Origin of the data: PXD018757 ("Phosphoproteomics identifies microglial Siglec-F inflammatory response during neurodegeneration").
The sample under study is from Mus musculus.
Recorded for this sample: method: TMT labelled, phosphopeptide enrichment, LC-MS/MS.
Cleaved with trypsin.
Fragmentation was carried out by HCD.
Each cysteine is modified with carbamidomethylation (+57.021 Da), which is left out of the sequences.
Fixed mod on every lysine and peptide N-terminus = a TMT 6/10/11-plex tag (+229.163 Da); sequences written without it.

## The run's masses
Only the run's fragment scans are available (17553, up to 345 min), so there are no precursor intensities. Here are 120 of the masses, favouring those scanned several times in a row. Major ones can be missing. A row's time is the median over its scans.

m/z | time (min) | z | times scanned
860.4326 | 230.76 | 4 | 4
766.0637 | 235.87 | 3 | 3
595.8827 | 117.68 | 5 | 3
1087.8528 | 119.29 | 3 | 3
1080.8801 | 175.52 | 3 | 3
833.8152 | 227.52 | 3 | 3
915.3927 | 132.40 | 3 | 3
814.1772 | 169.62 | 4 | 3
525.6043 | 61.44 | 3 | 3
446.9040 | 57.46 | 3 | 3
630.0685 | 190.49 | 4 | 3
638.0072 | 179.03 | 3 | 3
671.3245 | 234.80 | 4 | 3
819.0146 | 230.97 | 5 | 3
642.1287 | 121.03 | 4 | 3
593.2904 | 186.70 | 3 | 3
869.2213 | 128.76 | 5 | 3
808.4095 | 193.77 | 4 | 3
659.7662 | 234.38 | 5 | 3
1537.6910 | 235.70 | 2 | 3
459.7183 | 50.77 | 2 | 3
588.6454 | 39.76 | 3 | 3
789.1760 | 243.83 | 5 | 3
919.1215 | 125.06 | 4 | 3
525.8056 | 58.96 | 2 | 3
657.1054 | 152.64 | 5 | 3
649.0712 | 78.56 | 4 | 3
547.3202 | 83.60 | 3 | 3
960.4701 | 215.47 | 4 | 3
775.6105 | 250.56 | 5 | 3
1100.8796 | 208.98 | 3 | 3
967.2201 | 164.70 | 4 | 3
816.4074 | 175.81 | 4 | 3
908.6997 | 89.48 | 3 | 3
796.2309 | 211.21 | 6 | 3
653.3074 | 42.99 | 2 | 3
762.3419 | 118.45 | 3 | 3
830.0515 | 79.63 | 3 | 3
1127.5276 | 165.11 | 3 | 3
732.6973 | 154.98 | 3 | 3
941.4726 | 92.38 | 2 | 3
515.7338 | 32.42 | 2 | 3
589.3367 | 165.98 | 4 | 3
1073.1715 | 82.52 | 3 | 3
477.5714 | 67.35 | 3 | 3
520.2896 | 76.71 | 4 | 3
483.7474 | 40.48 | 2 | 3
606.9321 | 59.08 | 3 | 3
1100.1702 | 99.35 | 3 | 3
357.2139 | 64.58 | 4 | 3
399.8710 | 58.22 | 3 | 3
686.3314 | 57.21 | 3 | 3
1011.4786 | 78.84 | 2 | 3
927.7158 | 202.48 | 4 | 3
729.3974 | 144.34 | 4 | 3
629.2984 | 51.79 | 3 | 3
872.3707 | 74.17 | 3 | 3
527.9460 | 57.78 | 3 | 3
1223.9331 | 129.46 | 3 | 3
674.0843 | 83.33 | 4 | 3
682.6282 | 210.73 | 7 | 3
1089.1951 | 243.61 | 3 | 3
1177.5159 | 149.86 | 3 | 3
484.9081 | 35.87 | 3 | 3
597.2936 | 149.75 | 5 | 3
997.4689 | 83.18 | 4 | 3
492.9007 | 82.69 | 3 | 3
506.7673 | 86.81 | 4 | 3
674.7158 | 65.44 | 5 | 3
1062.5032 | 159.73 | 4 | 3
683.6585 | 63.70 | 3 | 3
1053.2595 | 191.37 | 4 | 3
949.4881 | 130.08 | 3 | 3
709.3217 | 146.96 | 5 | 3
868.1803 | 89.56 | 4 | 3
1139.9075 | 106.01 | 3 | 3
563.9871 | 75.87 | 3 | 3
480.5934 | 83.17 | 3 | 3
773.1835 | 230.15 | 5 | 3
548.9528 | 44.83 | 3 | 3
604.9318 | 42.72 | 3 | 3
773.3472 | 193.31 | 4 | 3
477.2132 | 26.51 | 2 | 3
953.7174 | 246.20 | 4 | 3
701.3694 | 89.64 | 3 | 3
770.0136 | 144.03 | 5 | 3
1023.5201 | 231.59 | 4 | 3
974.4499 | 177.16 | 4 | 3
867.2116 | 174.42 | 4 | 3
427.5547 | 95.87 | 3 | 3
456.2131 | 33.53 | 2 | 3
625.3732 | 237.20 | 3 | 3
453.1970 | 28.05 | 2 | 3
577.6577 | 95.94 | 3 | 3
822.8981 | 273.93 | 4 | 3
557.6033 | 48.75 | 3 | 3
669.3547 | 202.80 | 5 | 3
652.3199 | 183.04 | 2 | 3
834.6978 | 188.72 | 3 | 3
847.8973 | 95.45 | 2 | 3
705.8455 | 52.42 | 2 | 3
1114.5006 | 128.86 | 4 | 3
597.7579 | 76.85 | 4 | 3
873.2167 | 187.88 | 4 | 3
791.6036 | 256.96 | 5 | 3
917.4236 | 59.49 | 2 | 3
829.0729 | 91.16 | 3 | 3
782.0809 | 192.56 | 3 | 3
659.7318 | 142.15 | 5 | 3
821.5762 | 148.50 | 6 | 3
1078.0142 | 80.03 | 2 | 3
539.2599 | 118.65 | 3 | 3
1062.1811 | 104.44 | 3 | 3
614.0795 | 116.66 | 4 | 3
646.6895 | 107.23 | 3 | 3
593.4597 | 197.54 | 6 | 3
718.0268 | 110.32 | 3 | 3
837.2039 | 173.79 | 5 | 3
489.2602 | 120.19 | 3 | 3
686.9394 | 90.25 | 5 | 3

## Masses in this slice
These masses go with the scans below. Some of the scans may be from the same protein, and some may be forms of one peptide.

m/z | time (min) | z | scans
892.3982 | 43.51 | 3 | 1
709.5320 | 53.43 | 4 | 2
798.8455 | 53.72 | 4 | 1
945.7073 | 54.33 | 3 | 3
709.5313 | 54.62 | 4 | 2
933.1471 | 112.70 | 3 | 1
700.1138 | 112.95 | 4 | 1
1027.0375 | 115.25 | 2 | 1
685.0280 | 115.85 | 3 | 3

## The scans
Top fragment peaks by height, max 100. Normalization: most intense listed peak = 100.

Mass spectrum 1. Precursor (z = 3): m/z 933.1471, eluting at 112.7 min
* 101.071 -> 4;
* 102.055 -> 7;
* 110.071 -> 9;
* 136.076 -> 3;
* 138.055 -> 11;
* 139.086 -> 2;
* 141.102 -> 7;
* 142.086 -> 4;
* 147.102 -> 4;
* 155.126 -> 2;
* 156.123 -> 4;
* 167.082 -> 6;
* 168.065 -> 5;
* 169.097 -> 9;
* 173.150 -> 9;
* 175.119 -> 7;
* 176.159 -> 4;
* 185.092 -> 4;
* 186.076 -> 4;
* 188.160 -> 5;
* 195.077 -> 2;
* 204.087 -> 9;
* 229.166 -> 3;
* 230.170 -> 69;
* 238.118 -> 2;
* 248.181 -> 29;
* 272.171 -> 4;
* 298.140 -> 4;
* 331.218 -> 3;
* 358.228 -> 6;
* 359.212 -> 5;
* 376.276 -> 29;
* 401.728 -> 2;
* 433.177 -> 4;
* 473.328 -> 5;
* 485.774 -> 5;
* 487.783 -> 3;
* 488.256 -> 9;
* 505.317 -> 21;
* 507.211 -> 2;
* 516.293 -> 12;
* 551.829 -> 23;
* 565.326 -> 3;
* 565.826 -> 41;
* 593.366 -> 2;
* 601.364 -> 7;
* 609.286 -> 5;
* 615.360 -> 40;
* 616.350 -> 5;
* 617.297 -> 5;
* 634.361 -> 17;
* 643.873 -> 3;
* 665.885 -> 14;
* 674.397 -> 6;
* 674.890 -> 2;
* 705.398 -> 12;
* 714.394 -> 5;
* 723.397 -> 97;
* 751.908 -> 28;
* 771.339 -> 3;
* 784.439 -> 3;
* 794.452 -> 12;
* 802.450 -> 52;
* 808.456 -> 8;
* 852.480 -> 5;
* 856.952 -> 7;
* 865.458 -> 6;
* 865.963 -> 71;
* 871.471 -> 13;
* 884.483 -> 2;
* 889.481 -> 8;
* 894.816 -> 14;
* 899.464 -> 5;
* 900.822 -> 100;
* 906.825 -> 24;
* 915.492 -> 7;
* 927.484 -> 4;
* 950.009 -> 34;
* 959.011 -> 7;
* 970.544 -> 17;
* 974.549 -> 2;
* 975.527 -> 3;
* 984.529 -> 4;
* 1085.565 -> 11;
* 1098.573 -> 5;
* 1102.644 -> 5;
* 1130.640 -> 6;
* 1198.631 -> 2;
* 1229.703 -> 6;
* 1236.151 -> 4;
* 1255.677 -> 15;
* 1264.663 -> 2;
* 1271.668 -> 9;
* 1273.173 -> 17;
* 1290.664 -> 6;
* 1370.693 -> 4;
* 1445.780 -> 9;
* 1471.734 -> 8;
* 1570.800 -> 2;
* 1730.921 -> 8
Best match: EEEKGVVTNGLDVS[+79.9663]PAEEK
Match probability: 0.90
Source protein: Neurofilament medium polypeptide (Nefm, P08553)
Labelled peaks:
  102.055 immonium E
  230.170 intact tag
  298.140 int(PAE)
  331.218 a1
  359.212 b1
  376.276 y1
  401.728 y5(2+)
  485.774 y7-98(2+)
  487.783 b4(2+)
  488.256 b2
  505.317 y2
  516.293 b5(2+)
  565.826 b6(2+)
  615.360 b7(2+)
  616.350 y3-18
  617.297 b3
  634.361 y3
  665.885 b8(2+)
  705.398 y4
  714.394 b9-17(2+)
  784.439 y5-18
  802.450 y5
  856.952 b12-17(2+)
  871.471 y6-98
  927.484 parent-17(3+)
  970.544 y7-98
  974.549 b4
  1085.565 y8-98
  1102.644 a6
  1130.640 b6
  1229.703 b7
  1255.677 y10-98

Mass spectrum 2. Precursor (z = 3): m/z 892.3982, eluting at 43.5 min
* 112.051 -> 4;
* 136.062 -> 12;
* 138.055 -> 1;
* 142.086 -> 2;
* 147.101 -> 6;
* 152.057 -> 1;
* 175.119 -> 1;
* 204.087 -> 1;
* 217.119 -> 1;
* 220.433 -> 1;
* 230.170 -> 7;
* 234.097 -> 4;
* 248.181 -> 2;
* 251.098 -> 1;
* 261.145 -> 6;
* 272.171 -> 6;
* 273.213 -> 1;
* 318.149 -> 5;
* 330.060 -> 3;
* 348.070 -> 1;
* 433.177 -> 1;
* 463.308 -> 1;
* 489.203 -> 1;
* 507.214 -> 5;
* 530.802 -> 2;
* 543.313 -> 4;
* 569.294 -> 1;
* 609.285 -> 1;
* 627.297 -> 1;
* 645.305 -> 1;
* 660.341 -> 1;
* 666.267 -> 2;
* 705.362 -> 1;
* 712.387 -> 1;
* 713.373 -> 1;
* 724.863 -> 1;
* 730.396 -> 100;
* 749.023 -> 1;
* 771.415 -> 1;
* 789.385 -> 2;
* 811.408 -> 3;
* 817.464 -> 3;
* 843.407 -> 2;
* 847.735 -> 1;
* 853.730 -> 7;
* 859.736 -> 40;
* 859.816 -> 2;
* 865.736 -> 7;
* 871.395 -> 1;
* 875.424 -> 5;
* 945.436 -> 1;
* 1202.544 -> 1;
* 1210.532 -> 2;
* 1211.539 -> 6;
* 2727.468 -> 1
Best match: AEEEGGS[+79.9663]EEEGSDRSPQESK
Match probability: 0.90
Source protein: Neurofilament medium polypeptide (Nefm, P08553)
Labelled peaks:
  230.170 intact tag
  273.213 a1
  463.308 y2
  530.802 y7(2+)
  660.341 y10(2+)
  724.863 y11(2+)
  789.385 y12(2+)
  817.464 y5
  859.736 parent-98(3+)
  871.395 b7-98
  945.436 y16-98(2+)

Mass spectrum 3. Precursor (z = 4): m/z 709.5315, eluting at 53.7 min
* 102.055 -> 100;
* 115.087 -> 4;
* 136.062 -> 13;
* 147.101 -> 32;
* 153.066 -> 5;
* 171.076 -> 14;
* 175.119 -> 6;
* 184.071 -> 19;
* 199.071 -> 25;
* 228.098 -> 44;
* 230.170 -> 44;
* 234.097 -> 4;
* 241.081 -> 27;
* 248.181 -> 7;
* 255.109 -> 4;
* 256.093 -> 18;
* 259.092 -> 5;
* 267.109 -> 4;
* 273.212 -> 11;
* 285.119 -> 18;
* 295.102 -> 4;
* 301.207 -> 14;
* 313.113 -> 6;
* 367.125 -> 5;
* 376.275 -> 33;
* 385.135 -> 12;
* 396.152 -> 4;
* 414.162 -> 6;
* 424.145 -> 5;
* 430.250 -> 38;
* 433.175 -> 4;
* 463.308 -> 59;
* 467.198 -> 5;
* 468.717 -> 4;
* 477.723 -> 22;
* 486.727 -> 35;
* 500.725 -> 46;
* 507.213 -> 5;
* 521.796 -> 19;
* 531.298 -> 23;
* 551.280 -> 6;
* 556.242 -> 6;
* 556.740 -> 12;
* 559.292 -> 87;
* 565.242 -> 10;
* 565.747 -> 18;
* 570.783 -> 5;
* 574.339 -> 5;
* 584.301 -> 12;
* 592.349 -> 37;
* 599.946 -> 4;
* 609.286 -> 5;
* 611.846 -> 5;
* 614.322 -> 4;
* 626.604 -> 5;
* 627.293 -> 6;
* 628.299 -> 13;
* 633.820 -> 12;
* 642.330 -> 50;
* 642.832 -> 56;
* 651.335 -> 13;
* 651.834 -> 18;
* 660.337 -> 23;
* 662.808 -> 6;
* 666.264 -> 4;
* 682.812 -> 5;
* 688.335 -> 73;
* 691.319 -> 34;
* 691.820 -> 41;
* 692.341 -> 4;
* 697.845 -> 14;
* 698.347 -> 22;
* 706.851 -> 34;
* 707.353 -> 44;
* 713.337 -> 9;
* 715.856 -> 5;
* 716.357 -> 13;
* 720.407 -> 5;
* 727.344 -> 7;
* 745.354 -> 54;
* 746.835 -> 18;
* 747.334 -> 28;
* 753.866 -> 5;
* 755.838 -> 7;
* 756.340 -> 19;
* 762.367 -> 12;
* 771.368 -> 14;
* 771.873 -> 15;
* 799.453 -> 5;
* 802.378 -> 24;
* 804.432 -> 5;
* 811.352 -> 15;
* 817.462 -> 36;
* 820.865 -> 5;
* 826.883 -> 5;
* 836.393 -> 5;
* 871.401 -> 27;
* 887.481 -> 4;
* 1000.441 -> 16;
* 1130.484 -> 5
Best match: AEEEGGS[+79.9663]EEEGS[+79.9663]DRS[+79.9663]PQESK
Match probability: 0.98
Source protein: Neurofilament medium polypeptide (Nefm, P08553)
Labelled peaks:
  102.055 immonium E
  230.170 intact tag
  273.212 a1
  301.207 b1
  376.275 y1
  430.250 b2
  463.308 y2
  521.796 y7-98(2+)
  531.298 a3
  559.292 b3
  570.783 y7(2+)
  574.339 y3-18
  592.349 y3
  628.299 y8(2+)
  660.337 a4
  662.808 y9-98(2+)
  688.335 b4
  691.319 y10-98(2+)
  691.820 y10-98(2+) isotope
  720.407 y4
  727.344 b5-18
  745.354 b5
  755.838 y11-98(2+)
  799.453 y5-18
  802.378 b6
  817.462 y5
  871.401 b7-98
  1000.441 b8-98

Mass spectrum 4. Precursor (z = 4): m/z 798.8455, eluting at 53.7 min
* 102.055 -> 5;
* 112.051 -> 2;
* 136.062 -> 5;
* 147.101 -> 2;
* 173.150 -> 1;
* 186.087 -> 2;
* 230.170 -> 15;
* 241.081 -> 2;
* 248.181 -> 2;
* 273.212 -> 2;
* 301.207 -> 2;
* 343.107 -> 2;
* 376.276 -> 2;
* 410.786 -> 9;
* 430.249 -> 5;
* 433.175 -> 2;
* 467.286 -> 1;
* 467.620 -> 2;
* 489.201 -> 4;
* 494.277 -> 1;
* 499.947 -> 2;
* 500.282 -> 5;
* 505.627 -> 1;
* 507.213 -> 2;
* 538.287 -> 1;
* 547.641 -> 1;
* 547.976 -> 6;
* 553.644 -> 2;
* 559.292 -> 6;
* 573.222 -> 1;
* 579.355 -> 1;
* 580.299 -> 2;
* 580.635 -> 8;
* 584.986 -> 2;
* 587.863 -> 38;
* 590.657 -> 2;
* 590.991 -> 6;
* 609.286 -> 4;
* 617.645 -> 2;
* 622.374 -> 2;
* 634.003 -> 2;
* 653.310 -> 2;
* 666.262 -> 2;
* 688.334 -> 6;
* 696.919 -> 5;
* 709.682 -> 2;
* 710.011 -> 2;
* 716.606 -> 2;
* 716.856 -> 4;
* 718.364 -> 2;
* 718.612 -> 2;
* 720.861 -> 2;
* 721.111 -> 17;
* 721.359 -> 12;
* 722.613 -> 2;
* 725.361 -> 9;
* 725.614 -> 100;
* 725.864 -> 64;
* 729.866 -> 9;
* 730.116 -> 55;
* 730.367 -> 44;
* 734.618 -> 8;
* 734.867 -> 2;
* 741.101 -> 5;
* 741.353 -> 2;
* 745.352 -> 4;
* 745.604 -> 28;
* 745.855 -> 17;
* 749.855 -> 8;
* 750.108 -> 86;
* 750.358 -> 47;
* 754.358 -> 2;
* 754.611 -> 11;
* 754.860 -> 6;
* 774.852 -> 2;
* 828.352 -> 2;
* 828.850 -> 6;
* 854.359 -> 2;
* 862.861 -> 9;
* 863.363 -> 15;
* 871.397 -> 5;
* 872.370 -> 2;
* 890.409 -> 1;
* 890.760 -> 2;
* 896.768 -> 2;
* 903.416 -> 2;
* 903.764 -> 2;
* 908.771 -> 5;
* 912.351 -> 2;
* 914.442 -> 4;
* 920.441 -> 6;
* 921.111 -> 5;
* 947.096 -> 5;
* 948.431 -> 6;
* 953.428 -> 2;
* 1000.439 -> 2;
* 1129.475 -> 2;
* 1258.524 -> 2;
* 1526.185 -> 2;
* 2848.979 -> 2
Relative to scan 3, the neutral mass is about 357.26 Da heavier. The peaks in common include that scan's b1, b2, b3, b4, b5 and y1.
Best match: AEEEGGS[+79.9663]EEEGS[+79.9663]DRS[+79.9663]PQESKK
Match probability: 0.85
Next best: something unlisted (prob. 0.15)
Source protein: Neurofilament medium polypeptide (Nefm, P08553)
Labelled peaks:
  102.055 immonium E
  230.170 intact tag
  273.212 a1
  301.207 b1
  376.276 y1
  410.786 y3(2+)
  430.249 b2
  499.947 y8(3+)
  538.287 y9(3+)
  559.292 b3
  579.355 y6-17(2+)
  587.863 y6(2+)
  622.374 y7-98(2+)
  688.334 b4
  745.352 b5
  871.397 b7-98
  1000.439 b8-98
  1129.475 b9-98
  1258.524 b10-98

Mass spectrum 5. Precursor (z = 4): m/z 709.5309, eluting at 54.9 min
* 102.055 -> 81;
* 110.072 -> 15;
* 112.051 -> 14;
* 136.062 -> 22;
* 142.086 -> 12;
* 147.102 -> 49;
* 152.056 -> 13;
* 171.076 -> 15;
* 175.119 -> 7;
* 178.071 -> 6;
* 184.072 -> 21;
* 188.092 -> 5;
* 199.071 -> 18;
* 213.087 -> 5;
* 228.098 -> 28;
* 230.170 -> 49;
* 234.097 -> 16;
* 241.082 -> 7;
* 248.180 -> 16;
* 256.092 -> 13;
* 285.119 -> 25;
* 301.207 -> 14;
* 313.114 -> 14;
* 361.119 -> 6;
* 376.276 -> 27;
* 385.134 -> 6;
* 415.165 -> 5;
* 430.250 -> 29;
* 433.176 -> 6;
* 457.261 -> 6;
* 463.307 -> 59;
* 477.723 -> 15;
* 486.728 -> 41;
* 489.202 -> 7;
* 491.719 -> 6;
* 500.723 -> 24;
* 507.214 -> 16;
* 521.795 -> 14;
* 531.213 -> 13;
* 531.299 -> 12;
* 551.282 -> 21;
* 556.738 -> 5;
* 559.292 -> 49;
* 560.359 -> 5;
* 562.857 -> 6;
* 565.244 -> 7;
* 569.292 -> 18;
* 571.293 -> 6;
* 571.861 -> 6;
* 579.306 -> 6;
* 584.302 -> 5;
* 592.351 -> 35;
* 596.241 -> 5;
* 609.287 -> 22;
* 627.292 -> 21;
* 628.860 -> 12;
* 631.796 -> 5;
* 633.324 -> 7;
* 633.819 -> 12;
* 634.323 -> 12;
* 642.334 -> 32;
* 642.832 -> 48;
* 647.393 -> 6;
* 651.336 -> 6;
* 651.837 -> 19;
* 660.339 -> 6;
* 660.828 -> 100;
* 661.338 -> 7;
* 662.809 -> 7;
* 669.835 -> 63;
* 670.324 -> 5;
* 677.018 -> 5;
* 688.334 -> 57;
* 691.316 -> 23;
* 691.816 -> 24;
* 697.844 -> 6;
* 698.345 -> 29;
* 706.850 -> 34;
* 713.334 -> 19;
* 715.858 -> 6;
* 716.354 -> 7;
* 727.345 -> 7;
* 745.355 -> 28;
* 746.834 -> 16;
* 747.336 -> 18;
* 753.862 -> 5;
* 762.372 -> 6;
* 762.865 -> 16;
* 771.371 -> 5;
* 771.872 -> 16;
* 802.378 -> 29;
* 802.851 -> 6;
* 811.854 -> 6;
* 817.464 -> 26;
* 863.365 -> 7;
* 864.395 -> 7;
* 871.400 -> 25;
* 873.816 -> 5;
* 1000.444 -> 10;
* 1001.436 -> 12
Same precursor as scan 3. Recurring here: that scan's b3, b4, b5, b6, y1, y2, y3 and y5.
Best match: AEEEGGS[+79.9663]EEEGS[+79.9663]DRS[+79.9663]PQESK
Match probability: 0.98
Source protein: Neurofilament medium polypeptide (Nefm, P08553)
Labelled peaks:
  102.055 immonium E
  230.170 intact tag
  301.207 b1
  376.276 y1
  430.250 b2
  463.307 y2
  521.795 y7-98(2+)
  531.299 a3
  559.292 b3
  579.306 y8-98(2+)
  592.351 y3
  660.339 a4
  662.809 y9-98(2+)
  670.324 b4-18
  688.334 b4
  691.316 y10-98(2+)
  691.816 y10-98(2+) isotope
  727.345 b5-18
  745.355 b5
  802.378 b6
  817.464 y5
  871.400 b7-98
  1000.444 b8-98

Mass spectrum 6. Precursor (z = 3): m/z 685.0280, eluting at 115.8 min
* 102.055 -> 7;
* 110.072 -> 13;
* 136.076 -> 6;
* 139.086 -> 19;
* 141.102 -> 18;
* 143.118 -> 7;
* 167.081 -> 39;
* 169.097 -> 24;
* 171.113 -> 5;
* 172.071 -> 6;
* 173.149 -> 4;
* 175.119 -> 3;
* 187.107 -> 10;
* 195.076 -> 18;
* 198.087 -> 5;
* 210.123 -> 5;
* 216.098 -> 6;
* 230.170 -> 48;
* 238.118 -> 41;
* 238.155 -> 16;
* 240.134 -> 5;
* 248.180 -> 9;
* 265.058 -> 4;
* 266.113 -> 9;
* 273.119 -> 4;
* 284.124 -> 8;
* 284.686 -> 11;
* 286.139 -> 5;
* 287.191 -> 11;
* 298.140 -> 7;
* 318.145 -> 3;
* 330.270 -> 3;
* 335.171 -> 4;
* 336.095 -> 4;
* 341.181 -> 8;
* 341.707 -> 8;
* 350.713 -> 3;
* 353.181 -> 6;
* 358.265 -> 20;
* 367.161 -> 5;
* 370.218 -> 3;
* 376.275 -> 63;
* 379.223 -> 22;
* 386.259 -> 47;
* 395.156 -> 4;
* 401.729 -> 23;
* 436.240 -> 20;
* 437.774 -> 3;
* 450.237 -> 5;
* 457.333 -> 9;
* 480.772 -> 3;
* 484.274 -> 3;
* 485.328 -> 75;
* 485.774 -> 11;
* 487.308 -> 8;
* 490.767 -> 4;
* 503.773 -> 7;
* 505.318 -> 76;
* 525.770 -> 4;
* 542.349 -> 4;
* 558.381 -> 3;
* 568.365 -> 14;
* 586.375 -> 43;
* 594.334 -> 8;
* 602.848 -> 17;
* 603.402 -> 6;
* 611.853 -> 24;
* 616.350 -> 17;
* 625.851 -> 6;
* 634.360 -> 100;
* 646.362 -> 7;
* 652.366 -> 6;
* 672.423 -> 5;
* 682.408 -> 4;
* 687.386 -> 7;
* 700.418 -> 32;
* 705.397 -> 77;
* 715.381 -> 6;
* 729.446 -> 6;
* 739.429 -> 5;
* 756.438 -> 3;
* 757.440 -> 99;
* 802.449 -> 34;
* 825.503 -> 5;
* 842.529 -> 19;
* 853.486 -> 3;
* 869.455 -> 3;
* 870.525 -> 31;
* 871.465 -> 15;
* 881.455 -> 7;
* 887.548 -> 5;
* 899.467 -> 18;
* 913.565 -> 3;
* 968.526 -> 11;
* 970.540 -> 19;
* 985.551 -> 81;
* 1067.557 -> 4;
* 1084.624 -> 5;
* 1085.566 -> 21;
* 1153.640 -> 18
Compared with scan 1, the neutral mass is about 744.36 Da lighter. Recurring here: that scan's y1, y2, y3, y4, y5 and y5(2+).
Best match: GVVTNGLDVS[+79.9663]PAEEK
Match probability: 0.99
Source protein: Neurofilament medium polypeptide (Nefm, P08553)
Labelled peaks:
  102.055 immonium E
  141.102 int(PA-28)
  143.118 int(GL-28)
  169.097 int(PA)
  171.113 int(GL)
  172.071 int(NG)
  198.087 int(TN-18)
  216.098 int(TN)
  230.170 intact tag
  265.058 int(S[+79.9663]P)
  273.119 int(TNG)
  286.139 int(GLD)
  287.191 b1
  298.140 int(PAE)
  336.095 int(S[+79.9663]PA)
  358.265 a2
  376.275 y1
  386.259 b2
  401.729 y5(2+)
  436.240 y6-98(2+)
  457.333 a3
  485.328 b3
  485.774 y7-98(2+)
  487.308 y2-18
  505.318 y2
  558.381 a4
  568.365 b4-18
  586.375 b4
  616.350 y3-18
  634.360 y3
  652.366 parent-98(3+)
  672.423 a5
  682.408 b5-18
  687.386 y4-18
  700.418 b5
  705.397 y4
  729.446 a6
  739.429 b6-18
  757.440 b6
  802.449 y5
  842.529 a7
  870.525 b7
  871.465 y6-98
  968.526 b8-17
  970.540 y7-98
  985.551 b8
  1084.624 b9
  1085.566 y8-98
  1153.640 b10-98

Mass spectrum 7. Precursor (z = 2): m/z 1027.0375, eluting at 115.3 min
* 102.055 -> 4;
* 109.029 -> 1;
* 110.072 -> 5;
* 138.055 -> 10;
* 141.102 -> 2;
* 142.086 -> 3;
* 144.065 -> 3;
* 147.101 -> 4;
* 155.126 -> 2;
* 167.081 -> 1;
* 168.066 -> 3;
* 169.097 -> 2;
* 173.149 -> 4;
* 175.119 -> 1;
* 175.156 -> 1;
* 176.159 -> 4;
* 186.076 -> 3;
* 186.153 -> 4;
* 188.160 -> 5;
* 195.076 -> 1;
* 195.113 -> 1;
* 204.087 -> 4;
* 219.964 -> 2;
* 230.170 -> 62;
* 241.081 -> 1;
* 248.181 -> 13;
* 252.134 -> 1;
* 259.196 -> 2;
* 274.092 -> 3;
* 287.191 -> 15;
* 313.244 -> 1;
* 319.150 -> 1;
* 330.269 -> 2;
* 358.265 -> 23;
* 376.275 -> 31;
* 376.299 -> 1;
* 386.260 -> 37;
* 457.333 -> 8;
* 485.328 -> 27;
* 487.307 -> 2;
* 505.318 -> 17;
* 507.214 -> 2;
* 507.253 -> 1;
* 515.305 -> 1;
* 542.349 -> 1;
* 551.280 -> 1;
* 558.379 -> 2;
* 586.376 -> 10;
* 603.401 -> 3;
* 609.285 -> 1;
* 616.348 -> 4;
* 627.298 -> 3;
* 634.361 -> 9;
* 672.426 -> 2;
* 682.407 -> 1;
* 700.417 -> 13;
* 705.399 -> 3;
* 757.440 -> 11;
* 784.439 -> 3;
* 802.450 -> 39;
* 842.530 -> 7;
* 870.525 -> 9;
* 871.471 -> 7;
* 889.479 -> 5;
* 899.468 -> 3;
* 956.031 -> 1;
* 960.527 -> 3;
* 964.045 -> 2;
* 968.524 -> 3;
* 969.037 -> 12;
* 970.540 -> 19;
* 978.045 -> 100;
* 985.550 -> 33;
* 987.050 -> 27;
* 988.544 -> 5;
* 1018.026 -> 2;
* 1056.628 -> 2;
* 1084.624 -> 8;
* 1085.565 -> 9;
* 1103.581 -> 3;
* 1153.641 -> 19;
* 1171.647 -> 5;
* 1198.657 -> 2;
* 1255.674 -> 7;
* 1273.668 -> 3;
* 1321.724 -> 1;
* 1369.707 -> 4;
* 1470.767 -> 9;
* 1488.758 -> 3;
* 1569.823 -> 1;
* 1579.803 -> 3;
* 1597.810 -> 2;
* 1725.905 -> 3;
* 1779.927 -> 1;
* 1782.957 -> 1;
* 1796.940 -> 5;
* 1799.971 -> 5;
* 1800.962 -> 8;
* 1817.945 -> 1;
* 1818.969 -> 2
Same neutral mass as scan 6, in a different charge state. Shared peaks include scan 6's b7, b8, b9, y1, y2, y3, y4 and y5.
Best match: GVVTNGLDVS[+79.9663]PAEEK
Match probability: 0.99
Source protein: Neurofilament medium polypeptide (Nefm, P08553)
Labelled peaks:
  102.055 immonium E
  141.102 int(PA-28)
  169.097 int(PA)
  230.170 intact tag
  259.196 a1
  287.191 b1
  358.265 a2
  376.275 y1
  386.260 b2
  457.333 a3
  485.328 b3
  487.307 y2-18
  505.318 y2
  558.379 a4
  586.376 b4
  616.348 y3-18
  634.361 y3
  672.426 a5
  682.407 b5-18
  700.417 b5
  705.399 y4
  757.440 b6
  784.439 y5-18
  802.450 y5
  842.530 a7
  870.525 b7
  871.471 y6-98
  968.524 b8-17
  970.540 y7-98
  978.045 parent-98(2+)
  985.550 b8
  1018.026 parent-18(2+)
  1056.628 a9
  1084.624 b9
  1085.565 y8-98
  1153.641 b10-98
  1198.657 y9-98
  1255.674 y10-98
  1321.724 b12-98
  1369.707 y11-98
  1470.767 y12-98
  1569.823 y13-98
  1579.803 b14-98

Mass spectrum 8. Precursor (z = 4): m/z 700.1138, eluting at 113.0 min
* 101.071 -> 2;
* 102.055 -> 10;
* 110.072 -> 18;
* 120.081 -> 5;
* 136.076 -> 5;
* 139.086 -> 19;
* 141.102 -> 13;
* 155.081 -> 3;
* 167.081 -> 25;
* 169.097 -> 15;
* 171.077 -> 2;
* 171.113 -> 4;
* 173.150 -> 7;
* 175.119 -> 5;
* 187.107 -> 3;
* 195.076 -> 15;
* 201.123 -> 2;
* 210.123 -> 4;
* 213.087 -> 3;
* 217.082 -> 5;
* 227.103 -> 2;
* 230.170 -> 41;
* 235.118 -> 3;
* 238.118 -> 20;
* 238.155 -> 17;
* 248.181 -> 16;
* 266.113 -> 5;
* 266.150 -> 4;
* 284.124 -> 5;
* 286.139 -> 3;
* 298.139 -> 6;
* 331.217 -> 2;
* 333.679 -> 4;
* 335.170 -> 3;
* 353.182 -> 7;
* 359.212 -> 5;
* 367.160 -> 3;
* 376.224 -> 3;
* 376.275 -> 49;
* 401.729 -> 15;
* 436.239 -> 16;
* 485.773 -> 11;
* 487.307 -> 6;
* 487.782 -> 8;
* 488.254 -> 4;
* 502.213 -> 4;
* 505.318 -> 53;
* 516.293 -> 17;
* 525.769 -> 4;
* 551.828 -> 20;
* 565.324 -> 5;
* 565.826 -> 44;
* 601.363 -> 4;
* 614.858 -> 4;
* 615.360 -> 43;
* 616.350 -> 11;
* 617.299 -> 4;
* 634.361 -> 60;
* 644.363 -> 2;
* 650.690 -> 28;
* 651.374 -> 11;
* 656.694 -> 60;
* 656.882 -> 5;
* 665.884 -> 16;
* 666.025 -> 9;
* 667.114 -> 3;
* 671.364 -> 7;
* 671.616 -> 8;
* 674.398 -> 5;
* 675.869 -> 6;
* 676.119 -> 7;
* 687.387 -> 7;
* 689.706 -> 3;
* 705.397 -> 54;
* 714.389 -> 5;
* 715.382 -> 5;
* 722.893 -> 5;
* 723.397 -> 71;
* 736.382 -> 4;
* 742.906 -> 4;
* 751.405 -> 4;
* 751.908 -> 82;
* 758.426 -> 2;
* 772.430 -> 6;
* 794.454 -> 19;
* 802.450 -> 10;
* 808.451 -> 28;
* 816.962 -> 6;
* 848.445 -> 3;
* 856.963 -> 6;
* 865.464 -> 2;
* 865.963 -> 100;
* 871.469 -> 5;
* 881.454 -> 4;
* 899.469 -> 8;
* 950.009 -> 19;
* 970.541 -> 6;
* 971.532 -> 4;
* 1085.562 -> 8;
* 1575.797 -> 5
The same neutral mass as scan 1, at another charge and at about the same time. Shared peaks include that scan's b7(2+), b8(2+), y1, y2, y3, y4, y5 and y5(2+).
Best match: EEEKGVVTNGLDVS[+79.9663]PAEEK
Match probability: 0.90
Source protein: Neurofilament medium polypeptide (Nefm, P08553)
Labelled peaks:
  102.055 immonium E
  230.170 intact tag
  286.139 int(GLD)
  298.139 int(PAE)
  331.217 a1
  359.212 b1
  376.275 y1
  401.729 y5(2+)
  436.239 y6-98(2+)
  485.773 y7-98(2+)
  487.307 y2-18
  487.782 b4(2+)
  488.254 b2
  505.318 y2
  516.293 b5(2+)
  565.826 b6(2+)
  615.360 b7(2+)
  616.350 y3-18
  617.299 b3
  634.361 y3
  656.882 b8-18(2+)
  665.884 b8(2+)
  687.387 y4-18
  705.397 y4
  714.389 b9-17(2+)
  742.906 b10-17(2+)
  802.450 y5
  856.963 b12-17(2+)
  865.464 b12(2+)
  871.469 y6-98
  970.541 y7-98
  1085.562 y8-98

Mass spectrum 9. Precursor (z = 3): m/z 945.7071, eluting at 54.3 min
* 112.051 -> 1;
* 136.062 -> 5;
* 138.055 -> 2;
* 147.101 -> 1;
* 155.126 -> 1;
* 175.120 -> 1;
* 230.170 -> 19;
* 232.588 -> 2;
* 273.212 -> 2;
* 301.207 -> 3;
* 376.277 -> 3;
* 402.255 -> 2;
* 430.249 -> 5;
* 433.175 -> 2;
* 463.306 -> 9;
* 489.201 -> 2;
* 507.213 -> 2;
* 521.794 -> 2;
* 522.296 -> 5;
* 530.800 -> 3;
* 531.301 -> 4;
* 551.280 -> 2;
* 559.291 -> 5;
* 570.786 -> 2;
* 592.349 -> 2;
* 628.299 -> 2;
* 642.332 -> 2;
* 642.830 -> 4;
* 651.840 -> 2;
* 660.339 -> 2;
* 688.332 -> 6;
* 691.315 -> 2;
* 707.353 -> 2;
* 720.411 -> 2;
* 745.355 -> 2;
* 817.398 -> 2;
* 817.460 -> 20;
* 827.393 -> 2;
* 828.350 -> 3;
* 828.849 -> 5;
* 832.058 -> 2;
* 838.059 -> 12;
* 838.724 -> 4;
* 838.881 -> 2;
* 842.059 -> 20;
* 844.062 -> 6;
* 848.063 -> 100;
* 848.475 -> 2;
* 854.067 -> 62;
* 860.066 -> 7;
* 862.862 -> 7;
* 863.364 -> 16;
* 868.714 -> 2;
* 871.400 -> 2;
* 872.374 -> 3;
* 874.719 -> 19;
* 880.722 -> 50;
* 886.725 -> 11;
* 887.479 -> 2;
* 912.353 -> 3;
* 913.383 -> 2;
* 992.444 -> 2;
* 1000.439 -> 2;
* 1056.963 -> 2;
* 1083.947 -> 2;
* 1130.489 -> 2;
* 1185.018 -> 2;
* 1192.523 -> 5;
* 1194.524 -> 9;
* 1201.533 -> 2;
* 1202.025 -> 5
The same neutral mass as scan 3, at another charge. Recurring here: that scan's b5, y1, y2, y3, y4, y5, y7(2+) and y8(2+).
Best match: AEEEGGS[+79.9663]EEEGS[+79.9663]DRS[+79.9663]PQESK
Match probability: 0.85
Next best: something unlisted (prob. 0.15)
Source protein: Neurofilament medium polypeptide (Nefm, P08553)
Labelled peaks:
  230.170 intact tag
  273.212 a1
  301.207 b1
  376.277 y1
  402.255 a2
  430.249 b2
  463.306 y2
  521.794 y7-98(2+)
  531.301 a3
  559.291 b3
  570.786 y7(2+)
  592.349 y3
  628.299 y8(2+)
  660.339 a4
  688.332 b4
  691.315 y10-98(2+)
  720.411 y4
  745.355 b5
  817.460 y5
  871.400 b7-98
  1000.439 b8-98

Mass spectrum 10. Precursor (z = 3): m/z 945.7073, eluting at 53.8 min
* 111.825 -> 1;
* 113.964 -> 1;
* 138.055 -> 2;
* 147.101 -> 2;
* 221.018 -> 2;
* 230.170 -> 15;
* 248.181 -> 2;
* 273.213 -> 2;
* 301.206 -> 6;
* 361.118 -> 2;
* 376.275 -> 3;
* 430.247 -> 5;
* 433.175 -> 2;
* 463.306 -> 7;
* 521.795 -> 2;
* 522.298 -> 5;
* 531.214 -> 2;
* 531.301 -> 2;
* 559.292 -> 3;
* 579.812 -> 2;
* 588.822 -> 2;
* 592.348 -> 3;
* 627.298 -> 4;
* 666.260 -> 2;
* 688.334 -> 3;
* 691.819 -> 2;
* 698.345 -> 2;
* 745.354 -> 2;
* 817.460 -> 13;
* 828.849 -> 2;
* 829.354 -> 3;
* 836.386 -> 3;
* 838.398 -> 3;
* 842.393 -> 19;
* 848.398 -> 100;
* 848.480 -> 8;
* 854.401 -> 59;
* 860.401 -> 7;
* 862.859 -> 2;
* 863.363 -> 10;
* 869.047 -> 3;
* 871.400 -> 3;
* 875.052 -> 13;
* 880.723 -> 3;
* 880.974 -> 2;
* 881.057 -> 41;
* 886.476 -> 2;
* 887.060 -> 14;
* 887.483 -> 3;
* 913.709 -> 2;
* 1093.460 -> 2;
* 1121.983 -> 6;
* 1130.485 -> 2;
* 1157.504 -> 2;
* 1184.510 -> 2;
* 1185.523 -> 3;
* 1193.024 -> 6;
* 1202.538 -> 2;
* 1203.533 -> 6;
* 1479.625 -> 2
Same precursor as scan 9. The peaks in common include scan 9's b2, b3, b4, b5, y1, y2, y3 and y5.
Best match: AEEEGGS[+79.9663]EEEGS[+79.9663]DRS[+79.9663]PQESK
Match probability: 0.85
Next best: something unlisted (prob. 0.15)
Source protein: Neurofilament medium polypeptide (Nefm, P08553)
Labelled peaks:
  230.170 intact tag
  273.213 a1
  301.206 b1
  376.275 y1
  430.247 b2
  463.306 y2
  521.795 y7-98(2+)
  531.301 a3
  559.292 b3
  592.348 y3
  688.334 b4
  745.354 b5
  817.460 y5
  871.400 b7-98
  886.476 y6-98

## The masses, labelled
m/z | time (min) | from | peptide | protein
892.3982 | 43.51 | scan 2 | AEEEGGS[+79.9663]EEEGSDRSPQESK | Nefm
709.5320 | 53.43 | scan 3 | AEEEGGS[+79.9663]EEEGS[+79.9663]DRS[+79.9663]PQESK | Nefm
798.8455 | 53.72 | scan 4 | AEEEGGS[+79.9663]EEEGS[+79.9663]DRS[+79.9663]PQESKK | Nefm
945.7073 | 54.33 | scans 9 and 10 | AEEEGGS[+79.9663]EEEGS[+79.9663]DRS[+79.9663]PQESK | Nefm
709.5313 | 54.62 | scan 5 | AEEEGGS[+79.9663]EEEGS[+79.9663]DRS[+79.9663]PQESK | Nefm
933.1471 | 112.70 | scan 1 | EEEKGVVTNGLDVS[+79.9663]PAEEK | Nefm
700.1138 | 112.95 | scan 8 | EEEKGVVTNGLDVS[+79.9663]PAEEK | Nefm
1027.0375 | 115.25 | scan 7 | GVVTNGLDVS[+79.9663]PAEEK | Nefm
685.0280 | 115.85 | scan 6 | GVVTNGLDVS[+79.9663]PAEEK | Nefm

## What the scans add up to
- Scans 1, 2, 3, 4, 5, 6, 7, 8, 9 and 10: 4 peptides of Neurofilament medium polypeptide (Nefm, P08553). These scans cover residues 709-729 and 756-774 of its 848 residues.